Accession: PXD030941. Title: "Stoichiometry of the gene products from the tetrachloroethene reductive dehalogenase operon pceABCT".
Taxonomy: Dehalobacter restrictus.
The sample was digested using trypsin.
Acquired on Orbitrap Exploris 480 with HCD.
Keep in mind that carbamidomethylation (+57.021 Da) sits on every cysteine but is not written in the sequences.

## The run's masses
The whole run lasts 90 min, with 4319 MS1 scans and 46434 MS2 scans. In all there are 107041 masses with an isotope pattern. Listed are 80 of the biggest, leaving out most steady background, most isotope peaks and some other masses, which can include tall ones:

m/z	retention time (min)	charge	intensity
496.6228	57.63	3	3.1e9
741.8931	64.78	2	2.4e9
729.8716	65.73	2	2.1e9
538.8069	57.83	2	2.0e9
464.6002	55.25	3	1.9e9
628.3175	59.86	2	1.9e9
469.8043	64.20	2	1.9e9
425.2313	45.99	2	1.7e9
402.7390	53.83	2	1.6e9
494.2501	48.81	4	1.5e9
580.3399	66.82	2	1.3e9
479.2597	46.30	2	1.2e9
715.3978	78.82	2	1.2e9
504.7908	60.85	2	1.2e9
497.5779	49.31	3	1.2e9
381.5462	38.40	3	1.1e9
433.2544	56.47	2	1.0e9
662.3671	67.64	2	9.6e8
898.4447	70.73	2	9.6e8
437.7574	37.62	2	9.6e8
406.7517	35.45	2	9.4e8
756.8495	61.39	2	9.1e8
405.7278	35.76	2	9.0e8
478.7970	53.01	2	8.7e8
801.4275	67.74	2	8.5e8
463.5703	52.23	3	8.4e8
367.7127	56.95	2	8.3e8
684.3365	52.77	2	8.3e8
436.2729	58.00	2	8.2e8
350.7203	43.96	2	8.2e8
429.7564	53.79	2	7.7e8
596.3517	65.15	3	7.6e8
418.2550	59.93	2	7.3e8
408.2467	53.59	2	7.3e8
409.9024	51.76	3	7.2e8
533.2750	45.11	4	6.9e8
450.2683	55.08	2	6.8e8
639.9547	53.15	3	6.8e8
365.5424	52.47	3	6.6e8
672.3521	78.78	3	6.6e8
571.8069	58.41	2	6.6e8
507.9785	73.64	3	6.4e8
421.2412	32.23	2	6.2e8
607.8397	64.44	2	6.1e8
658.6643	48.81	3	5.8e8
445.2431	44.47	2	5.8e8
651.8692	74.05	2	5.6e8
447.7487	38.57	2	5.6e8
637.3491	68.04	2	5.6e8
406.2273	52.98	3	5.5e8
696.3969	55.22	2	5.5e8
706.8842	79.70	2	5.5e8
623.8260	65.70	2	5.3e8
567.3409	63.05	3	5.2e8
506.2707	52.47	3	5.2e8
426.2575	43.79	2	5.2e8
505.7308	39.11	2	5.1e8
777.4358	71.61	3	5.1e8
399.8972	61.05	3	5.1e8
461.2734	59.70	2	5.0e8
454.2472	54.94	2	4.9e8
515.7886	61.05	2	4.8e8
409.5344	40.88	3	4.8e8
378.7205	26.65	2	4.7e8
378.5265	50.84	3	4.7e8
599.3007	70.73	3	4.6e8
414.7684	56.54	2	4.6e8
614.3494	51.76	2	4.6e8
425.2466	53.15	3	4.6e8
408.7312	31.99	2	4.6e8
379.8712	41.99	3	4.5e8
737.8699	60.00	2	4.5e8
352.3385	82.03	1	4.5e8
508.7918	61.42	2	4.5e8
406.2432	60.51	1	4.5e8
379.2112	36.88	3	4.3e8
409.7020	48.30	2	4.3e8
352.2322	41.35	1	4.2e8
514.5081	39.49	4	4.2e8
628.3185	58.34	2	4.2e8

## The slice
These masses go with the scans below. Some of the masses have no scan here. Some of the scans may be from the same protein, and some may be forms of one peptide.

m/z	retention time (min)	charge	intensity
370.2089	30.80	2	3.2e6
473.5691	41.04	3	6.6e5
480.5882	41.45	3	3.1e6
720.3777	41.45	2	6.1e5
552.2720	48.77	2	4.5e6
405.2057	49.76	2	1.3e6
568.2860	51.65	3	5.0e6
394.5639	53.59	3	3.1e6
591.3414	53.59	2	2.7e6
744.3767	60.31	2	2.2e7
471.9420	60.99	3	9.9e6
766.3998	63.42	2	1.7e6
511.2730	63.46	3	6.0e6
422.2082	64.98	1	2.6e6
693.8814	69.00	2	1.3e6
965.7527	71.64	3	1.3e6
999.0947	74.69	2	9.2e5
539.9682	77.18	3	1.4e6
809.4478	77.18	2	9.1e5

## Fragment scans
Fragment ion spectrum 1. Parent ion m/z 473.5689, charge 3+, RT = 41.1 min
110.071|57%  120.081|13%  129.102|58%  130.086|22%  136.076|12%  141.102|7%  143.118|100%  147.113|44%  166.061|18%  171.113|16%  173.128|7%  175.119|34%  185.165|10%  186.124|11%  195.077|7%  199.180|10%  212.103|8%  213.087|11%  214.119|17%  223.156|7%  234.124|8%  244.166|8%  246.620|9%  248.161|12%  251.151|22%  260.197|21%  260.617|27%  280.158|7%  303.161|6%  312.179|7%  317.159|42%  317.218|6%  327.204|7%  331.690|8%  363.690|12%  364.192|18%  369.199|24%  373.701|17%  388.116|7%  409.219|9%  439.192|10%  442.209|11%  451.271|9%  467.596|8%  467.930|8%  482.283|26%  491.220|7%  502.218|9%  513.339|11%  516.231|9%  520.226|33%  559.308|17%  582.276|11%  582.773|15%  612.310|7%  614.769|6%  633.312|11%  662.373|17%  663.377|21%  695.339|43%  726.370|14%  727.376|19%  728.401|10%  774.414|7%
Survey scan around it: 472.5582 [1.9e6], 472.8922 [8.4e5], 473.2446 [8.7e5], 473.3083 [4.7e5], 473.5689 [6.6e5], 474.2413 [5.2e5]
Peak assignments:
147.113,y1
248.161,y2
559.308,y5
280.158,y5++
129.102,y1-H2O
130.086,y1-NH3
Call: NKWDTTNPDVTK (0.80) or other (0.20)
Source protein: Peptidylprolyl isomerase (GQ588_01170, A0A857DDR3), if the peptide is right

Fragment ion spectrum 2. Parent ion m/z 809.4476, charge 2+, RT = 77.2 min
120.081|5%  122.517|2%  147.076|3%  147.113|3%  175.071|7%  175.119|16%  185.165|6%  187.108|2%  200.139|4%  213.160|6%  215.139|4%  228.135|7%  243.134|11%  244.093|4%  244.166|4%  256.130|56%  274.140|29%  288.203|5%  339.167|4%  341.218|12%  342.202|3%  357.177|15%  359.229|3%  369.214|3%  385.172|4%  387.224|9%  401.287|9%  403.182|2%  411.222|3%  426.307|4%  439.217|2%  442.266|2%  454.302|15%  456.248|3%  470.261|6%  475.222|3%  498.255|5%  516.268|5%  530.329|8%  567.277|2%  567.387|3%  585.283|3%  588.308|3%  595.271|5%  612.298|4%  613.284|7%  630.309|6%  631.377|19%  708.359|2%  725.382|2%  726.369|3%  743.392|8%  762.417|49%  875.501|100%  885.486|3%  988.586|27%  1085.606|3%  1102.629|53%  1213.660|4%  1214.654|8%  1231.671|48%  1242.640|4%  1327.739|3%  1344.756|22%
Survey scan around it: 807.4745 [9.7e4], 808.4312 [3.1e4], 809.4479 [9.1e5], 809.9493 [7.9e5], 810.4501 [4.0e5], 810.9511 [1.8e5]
Peak assignments:
175.119,y1
288.203,y2
401.287,y3
530.329,y4
631.377,y5
762.417,y6
875.501,y7
988.586,y8
1102.629,y9
1231.671,y10
1344.756,y11
175.071,b2
274.140,b3
387.224,b4
516.268,b5
630.309,b6
743.392,b7
1085.606,y9-NH3
1213.660,y10-H2O
1214.654,y10-NH3
1327.739,y11-NH3
256.130,b3-H2O
369.214,b4-H2O
498.255,b5-H2O
612.298,b6-H2O
613.284,b6-NH3
725.382,b7-H2O
726.369,b7-NH3
147.076,a2
359.229,a4
185.165,internal VL-CO
187.108,internal SV
200.139,internal NI-CO
213.160,internal VL
215.139,internal LE-CO
228.135,internal NI
243.134,internal LE
244.093,internal EN
339.167,internal LEN-H2O
341.218,internal NII
342.202,internal VLE
357.177,internal LEN
456.248,internal VLEN
470.261,internal LENI
475.222,internal IMTE
Call: SSVLENIIMTELIR (0.99)
Source protein: Peptidylprolyl isomerase (GQ588_01170, A0A857DDR3)

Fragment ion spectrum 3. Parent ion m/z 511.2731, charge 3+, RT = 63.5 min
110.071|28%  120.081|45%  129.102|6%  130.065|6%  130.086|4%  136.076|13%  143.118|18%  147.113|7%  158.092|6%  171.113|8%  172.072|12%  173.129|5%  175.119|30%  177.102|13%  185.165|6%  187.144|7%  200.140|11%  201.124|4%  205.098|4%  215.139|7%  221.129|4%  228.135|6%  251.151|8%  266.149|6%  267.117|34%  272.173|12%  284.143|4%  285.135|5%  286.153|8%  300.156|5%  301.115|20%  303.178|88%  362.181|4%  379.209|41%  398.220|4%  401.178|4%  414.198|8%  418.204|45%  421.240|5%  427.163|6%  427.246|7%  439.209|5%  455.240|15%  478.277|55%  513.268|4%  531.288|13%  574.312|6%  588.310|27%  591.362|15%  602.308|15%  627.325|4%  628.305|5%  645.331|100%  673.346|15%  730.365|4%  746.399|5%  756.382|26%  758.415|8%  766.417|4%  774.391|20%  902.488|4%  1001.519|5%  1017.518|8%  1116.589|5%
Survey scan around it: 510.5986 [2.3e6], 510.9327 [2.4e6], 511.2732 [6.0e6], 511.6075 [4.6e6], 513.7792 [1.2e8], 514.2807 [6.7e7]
Peak assignments:
175.119,y1
303.178,y2
418.204,y3
531.288,y4
266.149,y4++
588.310,y5
645.331,y6
758.415,y7
205.098,b2
455.240,b4
602.308,b5
673.346,b6
774.391,b7
1001.519,b10
158.092,y1-NH3
286.153,y2-NH3
401.178,y3-NH3
627.325,y6-H2O
628.305,y6-NH3
756.382,b7-H2O
177.102,a2
427.246,a4
574.312,a5
746.399,a7
143.118,internal LG-CO
171.113,internal LG
187.144,internal TL-CO
215.139,internal TL
228.135,internal LGG
251.151,internal LH
285.135,internal HF
398.220,internal FLH
414.198,internal GIDQ
110.071,immonium H
120.081,immonium F
Call: GFLHFATLGGIDQR (0.99)
Source protein: M20/M25/M40 family metallo-hydrolase (GQ588_07560, A0A857DI75)

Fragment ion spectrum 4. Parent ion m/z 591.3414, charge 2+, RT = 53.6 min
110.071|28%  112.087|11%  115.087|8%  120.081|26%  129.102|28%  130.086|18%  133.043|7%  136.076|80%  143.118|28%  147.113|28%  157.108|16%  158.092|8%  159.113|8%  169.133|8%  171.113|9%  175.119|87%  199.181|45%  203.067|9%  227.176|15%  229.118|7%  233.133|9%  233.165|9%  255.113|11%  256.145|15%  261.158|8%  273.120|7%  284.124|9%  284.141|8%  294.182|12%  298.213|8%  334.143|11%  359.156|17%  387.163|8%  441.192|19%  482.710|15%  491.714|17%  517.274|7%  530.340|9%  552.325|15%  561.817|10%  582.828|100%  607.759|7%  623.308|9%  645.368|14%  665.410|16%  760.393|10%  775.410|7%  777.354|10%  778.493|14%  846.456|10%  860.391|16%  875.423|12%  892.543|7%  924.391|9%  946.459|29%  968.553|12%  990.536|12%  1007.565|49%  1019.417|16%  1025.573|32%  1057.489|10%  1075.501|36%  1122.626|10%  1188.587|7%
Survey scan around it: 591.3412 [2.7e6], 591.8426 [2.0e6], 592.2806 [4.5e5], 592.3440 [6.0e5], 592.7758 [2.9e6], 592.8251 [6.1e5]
Peak assignments:
175.119,y1
517.274,y4
968.553,y8
1025.573,y9
552.325,b5
665.410,b6
778.493,b7
892.543,b8
1007.565,b9
157.108,y1-H2O
158.092,y1-NH3
273.120,y2-NH3
387.163,y3-NH3
990.536,b9-NH3
582.828,parent-NH3++
112.087,immonium R-NH3
Call: RGPLQLLNDR (0.99)
Source protein: M20/M25/M40 family metallo-hydrolase (GQ588_07560, A0A857DI75)

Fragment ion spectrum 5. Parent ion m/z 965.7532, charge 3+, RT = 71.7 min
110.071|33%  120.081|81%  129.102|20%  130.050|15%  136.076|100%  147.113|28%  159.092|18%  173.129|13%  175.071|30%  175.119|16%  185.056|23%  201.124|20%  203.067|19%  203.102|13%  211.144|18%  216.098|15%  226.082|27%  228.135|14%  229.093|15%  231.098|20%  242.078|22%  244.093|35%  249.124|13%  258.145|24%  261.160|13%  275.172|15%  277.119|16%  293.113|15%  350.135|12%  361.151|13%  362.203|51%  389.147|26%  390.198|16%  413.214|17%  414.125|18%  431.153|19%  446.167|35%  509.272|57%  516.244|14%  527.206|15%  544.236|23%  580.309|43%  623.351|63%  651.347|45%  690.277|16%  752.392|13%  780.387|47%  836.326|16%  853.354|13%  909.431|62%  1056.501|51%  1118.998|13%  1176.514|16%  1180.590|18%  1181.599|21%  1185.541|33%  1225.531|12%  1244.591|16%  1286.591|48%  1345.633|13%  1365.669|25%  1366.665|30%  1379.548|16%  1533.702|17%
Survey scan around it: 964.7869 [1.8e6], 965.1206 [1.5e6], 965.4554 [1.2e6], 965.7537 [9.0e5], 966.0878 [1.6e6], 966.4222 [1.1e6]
Peak assignments:
147.113,y1
275.172,y2
362.203,y3
509.272,y4
580.309,y5
651.347,y6
780.387,y7
909.431,y8
1056.501,y9
1185.541,y10
1286.591,y11
1118.998,y19++
1176.514,y20++
203.067,b2
431.153,b5
544.236,b6
1379.548,b13
690.277,b13++
129.102,y1-H2O
258.145,y2-NH3
185.056,b2-H2O
242.078,b3-H2O
414.125,b5-NH3
527.206,b6-NH3
175.071,a2
516.244,a6
173.129,internal VT-CO
201.124,internal VT
203.102,internal TE-CO
216.098,internal SQ
228.135,internal NL
229.093,internal GGN
231.098,internal TE
249.124,internal EF-CO
277.119,internal EF
110.071,immonium H
120.081,immonium F
136.076,immonium Y
Call: DSGGNLDYFSHGEMVTEFEEAAFSQK (0.99)
Source protein: Peptidylprolyl isomerase (GQ588_01170, A0A857DDR3)
Looks chimeric with: ENYGYEVVAMAADLGQGEELEPLHEK [z=3] - b2 244.093, y3 413.214, y5 623.351, y6 752.392, y10 1180.590, y12 1365.669

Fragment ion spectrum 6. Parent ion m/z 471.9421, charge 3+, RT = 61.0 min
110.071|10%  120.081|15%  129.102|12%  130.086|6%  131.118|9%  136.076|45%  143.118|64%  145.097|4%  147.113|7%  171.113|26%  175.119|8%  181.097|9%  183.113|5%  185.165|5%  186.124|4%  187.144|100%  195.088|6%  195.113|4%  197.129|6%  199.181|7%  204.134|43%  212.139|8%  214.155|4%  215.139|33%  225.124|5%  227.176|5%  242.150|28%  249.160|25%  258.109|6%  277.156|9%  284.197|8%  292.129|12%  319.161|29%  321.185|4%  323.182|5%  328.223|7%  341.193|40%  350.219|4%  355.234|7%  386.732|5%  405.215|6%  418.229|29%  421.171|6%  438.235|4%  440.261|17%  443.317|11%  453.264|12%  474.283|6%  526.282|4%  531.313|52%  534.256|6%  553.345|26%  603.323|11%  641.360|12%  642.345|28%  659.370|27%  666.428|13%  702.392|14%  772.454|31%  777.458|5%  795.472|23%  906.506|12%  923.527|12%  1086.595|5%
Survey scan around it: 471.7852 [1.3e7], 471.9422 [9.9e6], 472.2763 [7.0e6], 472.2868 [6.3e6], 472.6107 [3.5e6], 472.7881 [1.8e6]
Peak assignments:
147.113,y1
204.134,y2
341.193,y3
440.261,y4
553.345,y5
666.428,y6
795.472,y7
923.527,y8
1086.595,y9
215.139,b2
328.223,b3
129.102,y1-H2O
130.086,y1-NH3
186.124,y2-H2O
323.182,y3-H2O
777.458,y7-H2O
906.506,y8-NH3
453.264,y8-H2O++
197.129,b2-H2O
187.144,a2
195.088,internal HG
199.181,internal LL-CO
227.176,internal LL
249.160,internal LY-CO
258.109,internal QE
277.156,internal LY
292.129,internal YQ
350.219,internal LVH
405.215,internal LYQ
421.171,internal YQE
534.256,internal LYQE
110.071,immonium H
136.076,immonium Y
Call: TLLYQEILVHGK (0.99)
Source protein: M20/M25/M40 family metallo-hydrolase (GQ588_07560, A0A857DI75)

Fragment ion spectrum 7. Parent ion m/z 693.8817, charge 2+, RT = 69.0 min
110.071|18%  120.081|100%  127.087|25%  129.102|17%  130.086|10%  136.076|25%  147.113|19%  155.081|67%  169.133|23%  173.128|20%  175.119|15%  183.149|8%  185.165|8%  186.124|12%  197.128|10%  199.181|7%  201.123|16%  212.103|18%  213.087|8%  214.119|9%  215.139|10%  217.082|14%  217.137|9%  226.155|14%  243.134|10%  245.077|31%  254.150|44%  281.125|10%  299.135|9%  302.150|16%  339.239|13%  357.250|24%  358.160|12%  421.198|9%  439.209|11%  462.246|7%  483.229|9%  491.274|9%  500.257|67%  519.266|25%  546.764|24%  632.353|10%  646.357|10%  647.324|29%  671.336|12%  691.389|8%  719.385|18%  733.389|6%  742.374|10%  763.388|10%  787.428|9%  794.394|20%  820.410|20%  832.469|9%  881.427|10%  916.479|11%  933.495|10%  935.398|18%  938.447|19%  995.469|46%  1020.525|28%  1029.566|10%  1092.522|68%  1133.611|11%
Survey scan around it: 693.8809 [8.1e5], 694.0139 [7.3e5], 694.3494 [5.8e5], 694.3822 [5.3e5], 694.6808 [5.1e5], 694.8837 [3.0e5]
Peak assignments:
302.150,y2
439.209,y3
763.388,y6
820.410,y7
933.495,y8
1020.525,y9
1133.611,y10
155.081,b2
254.150,b3
421.198,y3-H2O
127.087,a2
226.155,a3
462.246,internal PNIH
110.071,immonium H
Call: GPVISLGPNIHPW (0.99)
Source protein: M20/M25/M40 family metallo-hydrolase (GQ588_07560, A0A857DI75)

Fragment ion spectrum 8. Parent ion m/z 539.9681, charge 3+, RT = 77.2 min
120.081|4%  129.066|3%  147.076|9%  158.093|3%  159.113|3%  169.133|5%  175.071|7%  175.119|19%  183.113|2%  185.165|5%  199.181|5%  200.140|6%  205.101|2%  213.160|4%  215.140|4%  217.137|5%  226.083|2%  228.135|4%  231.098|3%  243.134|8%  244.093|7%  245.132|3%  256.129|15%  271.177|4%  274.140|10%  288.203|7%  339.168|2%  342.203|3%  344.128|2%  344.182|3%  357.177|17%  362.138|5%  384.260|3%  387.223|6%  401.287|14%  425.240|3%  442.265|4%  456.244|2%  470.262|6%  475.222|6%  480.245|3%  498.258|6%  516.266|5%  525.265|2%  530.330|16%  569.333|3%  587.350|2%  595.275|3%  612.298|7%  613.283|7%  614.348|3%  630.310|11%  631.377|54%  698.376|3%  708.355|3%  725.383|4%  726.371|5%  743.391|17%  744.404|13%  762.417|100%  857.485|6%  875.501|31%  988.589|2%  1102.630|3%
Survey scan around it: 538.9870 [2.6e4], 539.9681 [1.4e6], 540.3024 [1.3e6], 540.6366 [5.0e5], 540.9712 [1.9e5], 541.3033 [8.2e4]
The same neutral mass as scan 2, at another charge and at about the same time. Shared peaks include scan 2's y2, y3, y4, y5, y6, y7, y8 and y9.
Peak assignments:
175.119,y1
288.203,y2
401.287,y3
530.330,y4
631.377,y5
762.417,y6
875.501,y7
988.589,y8
1102.630,y9
175.071,b2
274.140,b3
387.223,b4
516.266,b5
630.310,b6
743.391,b7
158.093,y1-NH3
271.177,y2-NH3
384.260,y3-NH3
614.348,y5-NH3
744.404,y6-H2O
857.485,y7-H2O
256.129,b3-H2O
498.258,b5-H2O
612.298,b6-H2O
613.283,b6-NH3
725.383,b7-H2O
726.371,b7-NH3
147.076,a2
185.165,internal VL-CO
200.140,internal NI-CO
213.160,internal VL
215.140,internal LE-CO
217.137,internal IM-CO
226.083,internal EN-H2O
228.135,internal NI
231.098,internal TE
243.134,internal LE
244.093,internal EN
245.132,internal IM
339.168,internal LEN-H2O
342.203,internal VLE
344.128,internal MTE-H2O
344.182,internal TEL
357.177,internal LEN
362.138,internal MTE
456.244,internal VLEN
470.262,internal LENI
475.222,internal IMTE
Call: SSVLENIIMTELIR (0.99)
Source protein: Peptidylprolyl isomerase (GQ588_01170, A0A857DDR3)

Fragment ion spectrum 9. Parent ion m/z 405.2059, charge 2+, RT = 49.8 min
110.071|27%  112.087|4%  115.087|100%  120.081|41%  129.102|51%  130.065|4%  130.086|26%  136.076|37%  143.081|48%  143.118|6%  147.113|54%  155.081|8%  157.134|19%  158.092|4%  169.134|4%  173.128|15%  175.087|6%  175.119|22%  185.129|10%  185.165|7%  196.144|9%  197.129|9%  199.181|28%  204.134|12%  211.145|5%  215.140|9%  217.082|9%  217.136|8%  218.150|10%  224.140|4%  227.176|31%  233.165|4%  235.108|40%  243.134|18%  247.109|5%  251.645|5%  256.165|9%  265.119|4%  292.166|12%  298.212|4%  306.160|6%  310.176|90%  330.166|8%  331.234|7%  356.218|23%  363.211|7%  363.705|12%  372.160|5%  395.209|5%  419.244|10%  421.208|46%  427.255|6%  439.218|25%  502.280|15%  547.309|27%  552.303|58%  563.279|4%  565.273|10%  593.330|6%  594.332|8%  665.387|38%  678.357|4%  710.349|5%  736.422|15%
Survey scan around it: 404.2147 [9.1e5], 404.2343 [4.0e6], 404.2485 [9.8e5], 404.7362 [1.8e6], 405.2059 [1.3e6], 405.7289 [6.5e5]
Peak assignments:
147.113,y1
218.150,y2
331.234,y3
547.309,y5
129.102,y1-H2O
130.086,y1-NH3
235.108,a2
120.081,immonium F
Call: DFSELAK (0.45) or other (0.55)
Source protein: Peptidylprolyl isomerase (GQ588_01170, A0A857DDR3), if the peptide is right

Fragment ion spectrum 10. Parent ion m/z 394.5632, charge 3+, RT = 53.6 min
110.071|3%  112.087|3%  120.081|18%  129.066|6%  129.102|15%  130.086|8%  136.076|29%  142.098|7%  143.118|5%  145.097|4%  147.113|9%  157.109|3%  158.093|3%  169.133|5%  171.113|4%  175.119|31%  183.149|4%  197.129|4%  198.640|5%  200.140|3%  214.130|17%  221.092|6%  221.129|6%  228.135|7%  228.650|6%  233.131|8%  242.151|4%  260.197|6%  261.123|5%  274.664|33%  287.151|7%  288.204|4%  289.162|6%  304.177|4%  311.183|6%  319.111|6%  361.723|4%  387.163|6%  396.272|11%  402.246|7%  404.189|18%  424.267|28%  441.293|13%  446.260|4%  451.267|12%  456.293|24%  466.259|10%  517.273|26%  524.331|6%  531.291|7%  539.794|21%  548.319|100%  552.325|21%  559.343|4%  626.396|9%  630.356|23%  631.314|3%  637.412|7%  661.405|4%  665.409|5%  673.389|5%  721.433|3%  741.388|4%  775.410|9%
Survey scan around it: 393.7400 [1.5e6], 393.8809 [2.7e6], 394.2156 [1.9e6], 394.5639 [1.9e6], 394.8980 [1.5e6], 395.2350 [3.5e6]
The same neutral mass as scan 4, at another charge and at about the same time. Recurring here: that scan's b5, b6, y1 and y4.
Peak assignments:
175.119,y1
404.189,y3
517.273,y4
630.356,y5
214.130,b2
311.183,b3
424.267,b4
552.325,b5
665.409,b6
157.109,y1-H2O
158.093,y1-NH3
387.163,y3-NH3
741.388,y6-NH3
396.272,a4
524.331,a5
637.412,a6
112.087,immonium R-NH3
Call: RGPLQLLNDR (0.99)
Source protein: M20/M25/M40 family metallo-hydrolase (GQ588_07560, A0A857DI75)

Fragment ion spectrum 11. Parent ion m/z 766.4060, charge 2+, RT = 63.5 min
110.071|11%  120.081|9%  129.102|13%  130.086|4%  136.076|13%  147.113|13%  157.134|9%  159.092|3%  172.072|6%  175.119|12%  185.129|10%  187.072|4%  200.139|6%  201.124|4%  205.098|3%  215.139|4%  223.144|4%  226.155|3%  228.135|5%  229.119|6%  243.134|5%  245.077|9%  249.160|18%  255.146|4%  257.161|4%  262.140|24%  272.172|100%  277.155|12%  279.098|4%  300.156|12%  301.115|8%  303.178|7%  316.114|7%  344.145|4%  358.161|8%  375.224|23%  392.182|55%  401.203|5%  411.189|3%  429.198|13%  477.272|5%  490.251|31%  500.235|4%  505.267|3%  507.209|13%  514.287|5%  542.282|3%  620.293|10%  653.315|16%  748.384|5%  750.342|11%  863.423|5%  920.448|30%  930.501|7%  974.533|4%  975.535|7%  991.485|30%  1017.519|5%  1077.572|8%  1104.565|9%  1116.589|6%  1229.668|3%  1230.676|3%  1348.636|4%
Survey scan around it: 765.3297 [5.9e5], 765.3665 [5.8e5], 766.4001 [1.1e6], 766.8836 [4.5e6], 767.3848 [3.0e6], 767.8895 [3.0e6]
Same neutral mass as scan 3, in a different charge state and at about the same time. Recurring here: that scan's b2, y1 and y2.
Peak assignments:
175.119,y1
303.178,y2
930.501,y9
1077.572,y10
205.098,b2
110.071,immonium H
120.081,immonium F
Call: GFLHFATLGGIDQR (0.90)
Source protein: M20/M25/M40 family metallo-hydrolase (GQ588_07560, A0A857DI75)
Looks chimeric with: LADELAGIEFSDPR [z=2] - b2 185.129, y2 272.172, b3 300.156, b4 429.198, b5 542.282, y6 750.342, y7 863.423, y8 920.448, y9 991.485, y10 1104.565, y12 1348.636

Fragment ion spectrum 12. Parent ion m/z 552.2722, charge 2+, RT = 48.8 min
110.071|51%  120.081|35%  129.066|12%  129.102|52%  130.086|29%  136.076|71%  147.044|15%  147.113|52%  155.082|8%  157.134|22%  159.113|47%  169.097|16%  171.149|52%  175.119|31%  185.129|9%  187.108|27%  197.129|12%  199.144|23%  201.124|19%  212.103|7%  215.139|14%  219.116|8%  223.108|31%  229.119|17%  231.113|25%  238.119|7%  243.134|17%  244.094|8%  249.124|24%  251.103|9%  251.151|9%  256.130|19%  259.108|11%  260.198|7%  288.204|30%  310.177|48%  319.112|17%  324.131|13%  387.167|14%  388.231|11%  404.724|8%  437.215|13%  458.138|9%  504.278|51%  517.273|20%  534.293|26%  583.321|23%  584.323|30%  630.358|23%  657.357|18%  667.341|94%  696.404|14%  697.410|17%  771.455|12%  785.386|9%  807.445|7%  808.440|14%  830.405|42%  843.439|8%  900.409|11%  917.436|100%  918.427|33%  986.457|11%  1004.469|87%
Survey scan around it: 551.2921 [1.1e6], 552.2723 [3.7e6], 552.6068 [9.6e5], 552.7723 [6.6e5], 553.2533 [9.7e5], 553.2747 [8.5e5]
Peak assignments:
175.119,y1
288.204,y2
504.278,y4
667.341,y5
830.405,y6
917.436,y7
1004.469,y8
187.108,b2
900.409,y7-NH3
986.457,y8-H2O
169.097,b2-H2O
256.130,b3-H2O
159.113,a2
136.076,immonium Y
Call: VSSYYSELR (0.99)
Source protein: Peptidylprolyl isomerase (GQ588_01170, A0A857DDR3)

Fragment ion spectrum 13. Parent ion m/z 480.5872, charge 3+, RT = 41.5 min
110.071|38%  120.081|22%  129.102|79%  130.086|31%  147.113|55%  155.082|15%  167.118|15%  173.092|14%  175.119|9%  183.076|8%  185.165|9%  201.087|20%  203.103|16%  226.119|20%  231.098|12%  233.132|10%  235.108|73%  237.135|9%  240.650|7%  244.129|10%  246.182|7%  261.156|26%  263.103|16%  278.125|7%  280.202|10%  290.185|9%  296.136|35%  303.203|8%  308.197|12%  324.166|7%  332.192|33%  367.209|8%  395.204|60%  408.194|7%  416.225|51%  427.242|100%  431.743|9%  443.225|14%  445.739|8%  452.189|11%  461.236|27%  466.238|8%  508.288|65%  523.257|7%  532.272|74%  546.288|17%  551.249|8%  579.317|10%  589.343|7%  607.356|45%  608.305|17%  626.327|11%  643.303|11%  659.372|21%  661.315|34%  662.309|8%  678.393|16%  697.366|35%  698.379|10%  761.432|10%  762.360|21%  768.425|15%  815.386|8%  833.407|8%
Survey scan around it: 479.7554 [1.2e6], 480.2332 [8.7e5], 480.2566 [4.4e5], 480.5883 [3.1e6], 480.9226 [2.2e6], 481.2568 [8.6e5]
Peak assignments:
147.113,y1
261.156,y2
332.192,y3
461.236,y4
532.272,y5
661.315,y6
762.360,y7
833.407,y8
296.136,b3
395.204,b4
508.288,b5
607.356,b6
678.393,b7
129.102,y1-H2O
130.086,y1-NH3
244.129,y2-NH3
443.225,y4-H2O
643.303,y6-H2O
815.386,y8-H2O
408.194,y8-H2O++
278.125,b3-H2O
589.343,b6-H2O
761.432,b8-H2O
445.739,b9-H2O++
367.209,a4
155.082,internal AT-H2O
173.092,internal AT
183.076,internal EA-H2O
201.087,internal EA
203.103,internal TE-CO
231.098,internal TE
237.135,internal HV
324.166,internal SHV
110.071,immonium H
Call: ASHVLVATEAEANK (0.99)
Source protein: Peptidylprolyl isomerase (GQ588_01170, A0A857DDR3)

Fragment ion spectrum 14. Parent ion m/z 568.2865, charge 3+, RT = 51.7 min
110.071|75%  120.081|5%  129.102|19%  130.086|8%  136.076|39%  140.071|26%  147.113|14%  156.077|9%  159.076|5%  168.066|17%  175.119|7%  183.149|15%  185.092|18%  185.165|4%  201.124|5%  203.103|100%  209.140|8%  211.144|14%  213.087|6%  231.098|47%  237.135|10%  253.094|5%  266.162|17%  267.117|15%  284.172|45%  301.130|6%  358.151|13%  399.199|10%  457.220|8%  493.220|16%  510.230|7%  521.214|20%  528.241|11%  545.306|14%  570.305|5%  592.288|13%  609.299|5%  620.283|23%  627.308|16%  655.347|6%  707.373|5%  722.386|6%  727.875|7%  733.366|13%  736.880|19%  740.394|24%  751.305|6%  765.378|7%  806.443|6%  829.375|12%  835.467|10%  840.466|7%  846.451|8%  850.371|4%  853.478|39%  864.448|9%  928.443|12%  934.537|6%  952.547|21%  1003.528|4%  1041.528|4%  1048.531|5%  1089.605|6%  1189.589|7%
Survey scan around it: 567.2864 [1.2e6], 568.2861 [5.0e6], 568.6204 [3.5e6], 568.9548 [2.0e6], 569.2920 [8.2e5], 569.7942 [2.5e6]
Peak assignments:
147.113,y1
284.172,y2
399.199,y3
528.241,y4
627.308,y5
740.394,y6
853.478,y7
952.547,y8
1089.605,y9
545.306,y9++
655.347,y11++
736.880,y12++
231.098,b2
751.305,b6
850.371,b7
129.102,y1-H2O
130.086,y1-NH3
266.162,y2-H2O
510.230,y4-H2O
609.299,y5-H2O
722.386,y6-H2O
835.467,y7-H2O
934.537,y8-H2O
727.875,y12-H2O++
213.087,b2-H2O
203.103,a2
209.140,internal HV-CO
237.135,internal HV
253.094,internal DH
301.130,internal YH
358.151,internal GYH
457.220,internal GYHV
521.214,internal YGYH
110.071,immonium H
136.076,immonium Y
Call: TEYGYHVILVEDHK (0.99)
Source protein: Peptidylprolyl isomerase (GQ588_01170, A0A857DDR3)

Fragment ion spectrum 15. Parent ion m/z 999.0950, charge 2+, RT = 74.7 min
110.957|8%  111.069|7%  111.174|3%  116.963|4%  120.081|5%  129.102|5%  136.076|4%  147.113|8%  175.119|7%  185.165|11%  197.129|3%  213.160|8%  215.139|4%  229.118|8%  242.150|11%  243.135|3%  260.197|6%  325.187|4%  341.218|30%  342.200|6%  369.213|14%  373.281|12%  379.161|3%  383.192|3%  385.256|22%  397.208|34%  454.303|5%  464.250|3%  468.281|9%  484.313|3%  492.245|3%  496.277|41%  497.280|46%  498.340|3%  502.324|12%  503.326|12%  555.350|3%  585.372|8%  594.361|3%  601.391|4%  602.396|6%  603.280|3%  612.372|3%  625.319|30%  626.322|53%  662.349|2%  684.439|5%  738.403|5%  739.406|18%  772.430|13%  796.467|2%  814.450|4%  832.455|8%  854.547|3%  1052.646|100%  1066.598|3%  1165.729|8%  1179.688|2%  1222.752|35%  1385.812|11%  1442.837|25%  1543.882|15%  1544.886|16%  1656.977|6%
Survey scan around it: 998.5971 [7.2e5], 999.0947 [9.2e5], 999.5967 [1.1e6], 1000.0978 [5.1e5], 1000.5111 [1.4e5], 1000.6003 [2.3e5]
Peak assignments:
175.119,y1
385.256,y3
498.340,y4
585.372,y5
684.439,y6
854.547,y8
1052.646,y10
1165.729,y11
1222.752,y12
1385.812,y13
1442.837,y14
1543.882,y15
1656.977,y16
213.160,b2
341.218,b3
454.303,b4
555.350,b5
612.372,b6
832.455,b8
594.361,b6-H2O
814.450,b8-H2O
185.165,a2
197.129,internal LT-H2O
215.139,internal LT
242.150,internal IQ
369.213,internal GIPT
379.161,internal TGYG
468.281,internal PTGLV
136.076,immonium Y
1544.886,y15 isotope
Call: VIQLTGYGIPTGLVSIPLR (0.99)
Source protein: M20/M25/M40 family metallo-hydrolase (GQ588_07560, A0A857DI75)

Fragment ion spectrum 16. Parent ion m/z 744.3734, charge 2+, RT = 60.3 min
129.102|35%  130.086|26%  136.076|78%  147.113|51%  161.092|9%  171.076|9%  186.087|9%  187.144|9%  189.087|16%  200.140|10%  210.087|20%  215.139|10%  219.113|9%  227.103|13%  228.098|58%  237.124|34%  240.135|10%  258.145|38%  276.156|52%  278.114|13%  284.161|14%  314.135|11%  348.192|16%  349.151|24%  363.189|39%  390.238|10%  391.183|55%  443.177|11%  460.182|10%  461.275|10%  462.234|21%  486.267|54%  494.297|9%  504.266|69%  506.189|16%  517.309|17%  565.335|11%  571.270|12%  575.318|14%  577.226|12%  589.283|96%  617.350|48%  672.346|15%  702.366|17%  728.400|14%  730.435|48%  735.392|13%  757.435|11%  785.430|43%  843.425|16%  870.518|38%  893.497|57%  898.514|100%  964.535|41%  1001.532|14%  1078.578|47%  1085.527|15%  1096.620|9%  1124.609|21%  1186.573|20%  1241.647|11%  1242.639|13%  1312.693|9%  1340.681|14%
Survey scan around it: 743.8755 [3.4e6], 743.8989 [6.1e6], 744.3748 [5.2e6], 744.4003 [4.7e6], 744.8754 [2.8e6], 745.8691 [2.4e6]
Peak assignments:
147.113,y1
494.297,y4
565.335,y5
728.400,y6
843.425,y7
1085.527,y9
1186.573,y10
189.087,b2
129.102,y1-H2O
130.086,y1-NH3
390.238,y3-NH3
171.076,b2-H2O
284.161,b3-H2O
161.092,a2
136.076,immonium Y
Call: STLTNQDYASFLK (0.99)
Source protein: Peptidylprolyl isomerase (GQ588_01170, A0A857DDR3)
Looks chimeric with: RTIDWLLPESEK [z=2] - y2 276.156, y3 363.189, b4 486.267, y5 589.283, b5 672.346, y6 702.366, b6 785.430, b7 898.514, y8 1001.532, b9 1124.609, b11 1340.681

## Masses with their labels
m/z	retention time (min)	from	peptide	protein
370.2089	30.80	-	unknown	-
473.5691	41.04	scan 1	NKWDTTNPDVTK (uncertain)	Peptidylprolyl isomerase (A0A857DDR3), if the peptide is right
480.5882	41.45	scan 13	ASHVLVATEAEANK	Peptidylprolyl isomerase (A0A857DDR3)
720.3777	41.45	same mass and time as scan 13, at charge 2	ASHVLVATEAEANK	Peptidylprolyl isomerase (A0A857DDR3)
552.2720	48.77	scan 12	VSSYYSELR	Peptidylprolyl isomerase (A0A857DDR3)
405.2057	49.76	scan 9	DFSELAK (only a guess)	Peptidylprolyl isomerase (A0A857DDR3), if the peptide is right
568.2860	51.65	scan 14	TEYGYHVILVEDHK	Peptidylprolyl isomerase (A0A857DDR3)
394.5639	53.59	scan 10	RGPLQLLNDR	M20/M25/M40 family metallo-hydrolase (A0A857DI75)
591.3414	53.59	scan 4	RGPLQLLNDR	M20/M25/M40 family metallo-hydrolase (A0A857DI75)
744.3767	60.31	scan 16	STLTNQDYASFLK	Peptidylprolyl isomerase (A0A857DDR3)
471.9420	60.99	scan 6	TLLYQEILVHGK	M20/M25/M40 family metallo-hydrolase (A0A857DI75)
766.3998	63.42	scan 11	GFLHFATLGGIDQR	M20/M25/M40 family metallo-hydrolase (A0A857DI75)
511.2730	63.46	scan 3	GFLHFATLGGIDQR	M20/M25/M40 family metallo-hydrolase (A0A857DI75)
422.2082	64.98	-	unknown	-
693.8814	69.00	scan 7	GPVISLGPNIHPW	M20/M25/M40 family metallo-hydrolase (A0A857DI75)
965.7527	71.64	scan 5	DSGGNLDYFSHGEMVTEFEEAAFSQK	Peptidylprolyl isomerase (A0A857DDR3)
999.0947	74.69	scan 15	VIQLTGYGIPTGLVSIPLR	M20/M25/M40 family metallo-hydrolase (A0A857DI75)
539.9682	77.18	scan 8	SSVLENIIMTELIR	Peptidylprolyl isomerase (A0A857DDR3)
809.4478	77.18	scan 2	SSVLENIIMTELIR	Peptidylprolyl isomerase (A0A857DDR3)

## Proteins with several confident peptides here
- Scans 2, 5, 8, 12, 13, 14 and 16: 6 peptides of Peptidylprolyl isomerase (GQ588_01170, A0A857DDR3). These scans cover residues 73-86, 110-122, 172-185, 211-236, 247-260 and 287-295 of its 314 residues. Scans 1 and 9 may belong here too.
- Scans 3, 4, 6, 7, 10, 11 and 15: 5 peptides of M20/M25/M40 family metallo-hydrolase (GQ588_07560, A0A857DI75). These scans cover residues 86-111, 163-172, 254-266 and 297-315 of its 350 residues.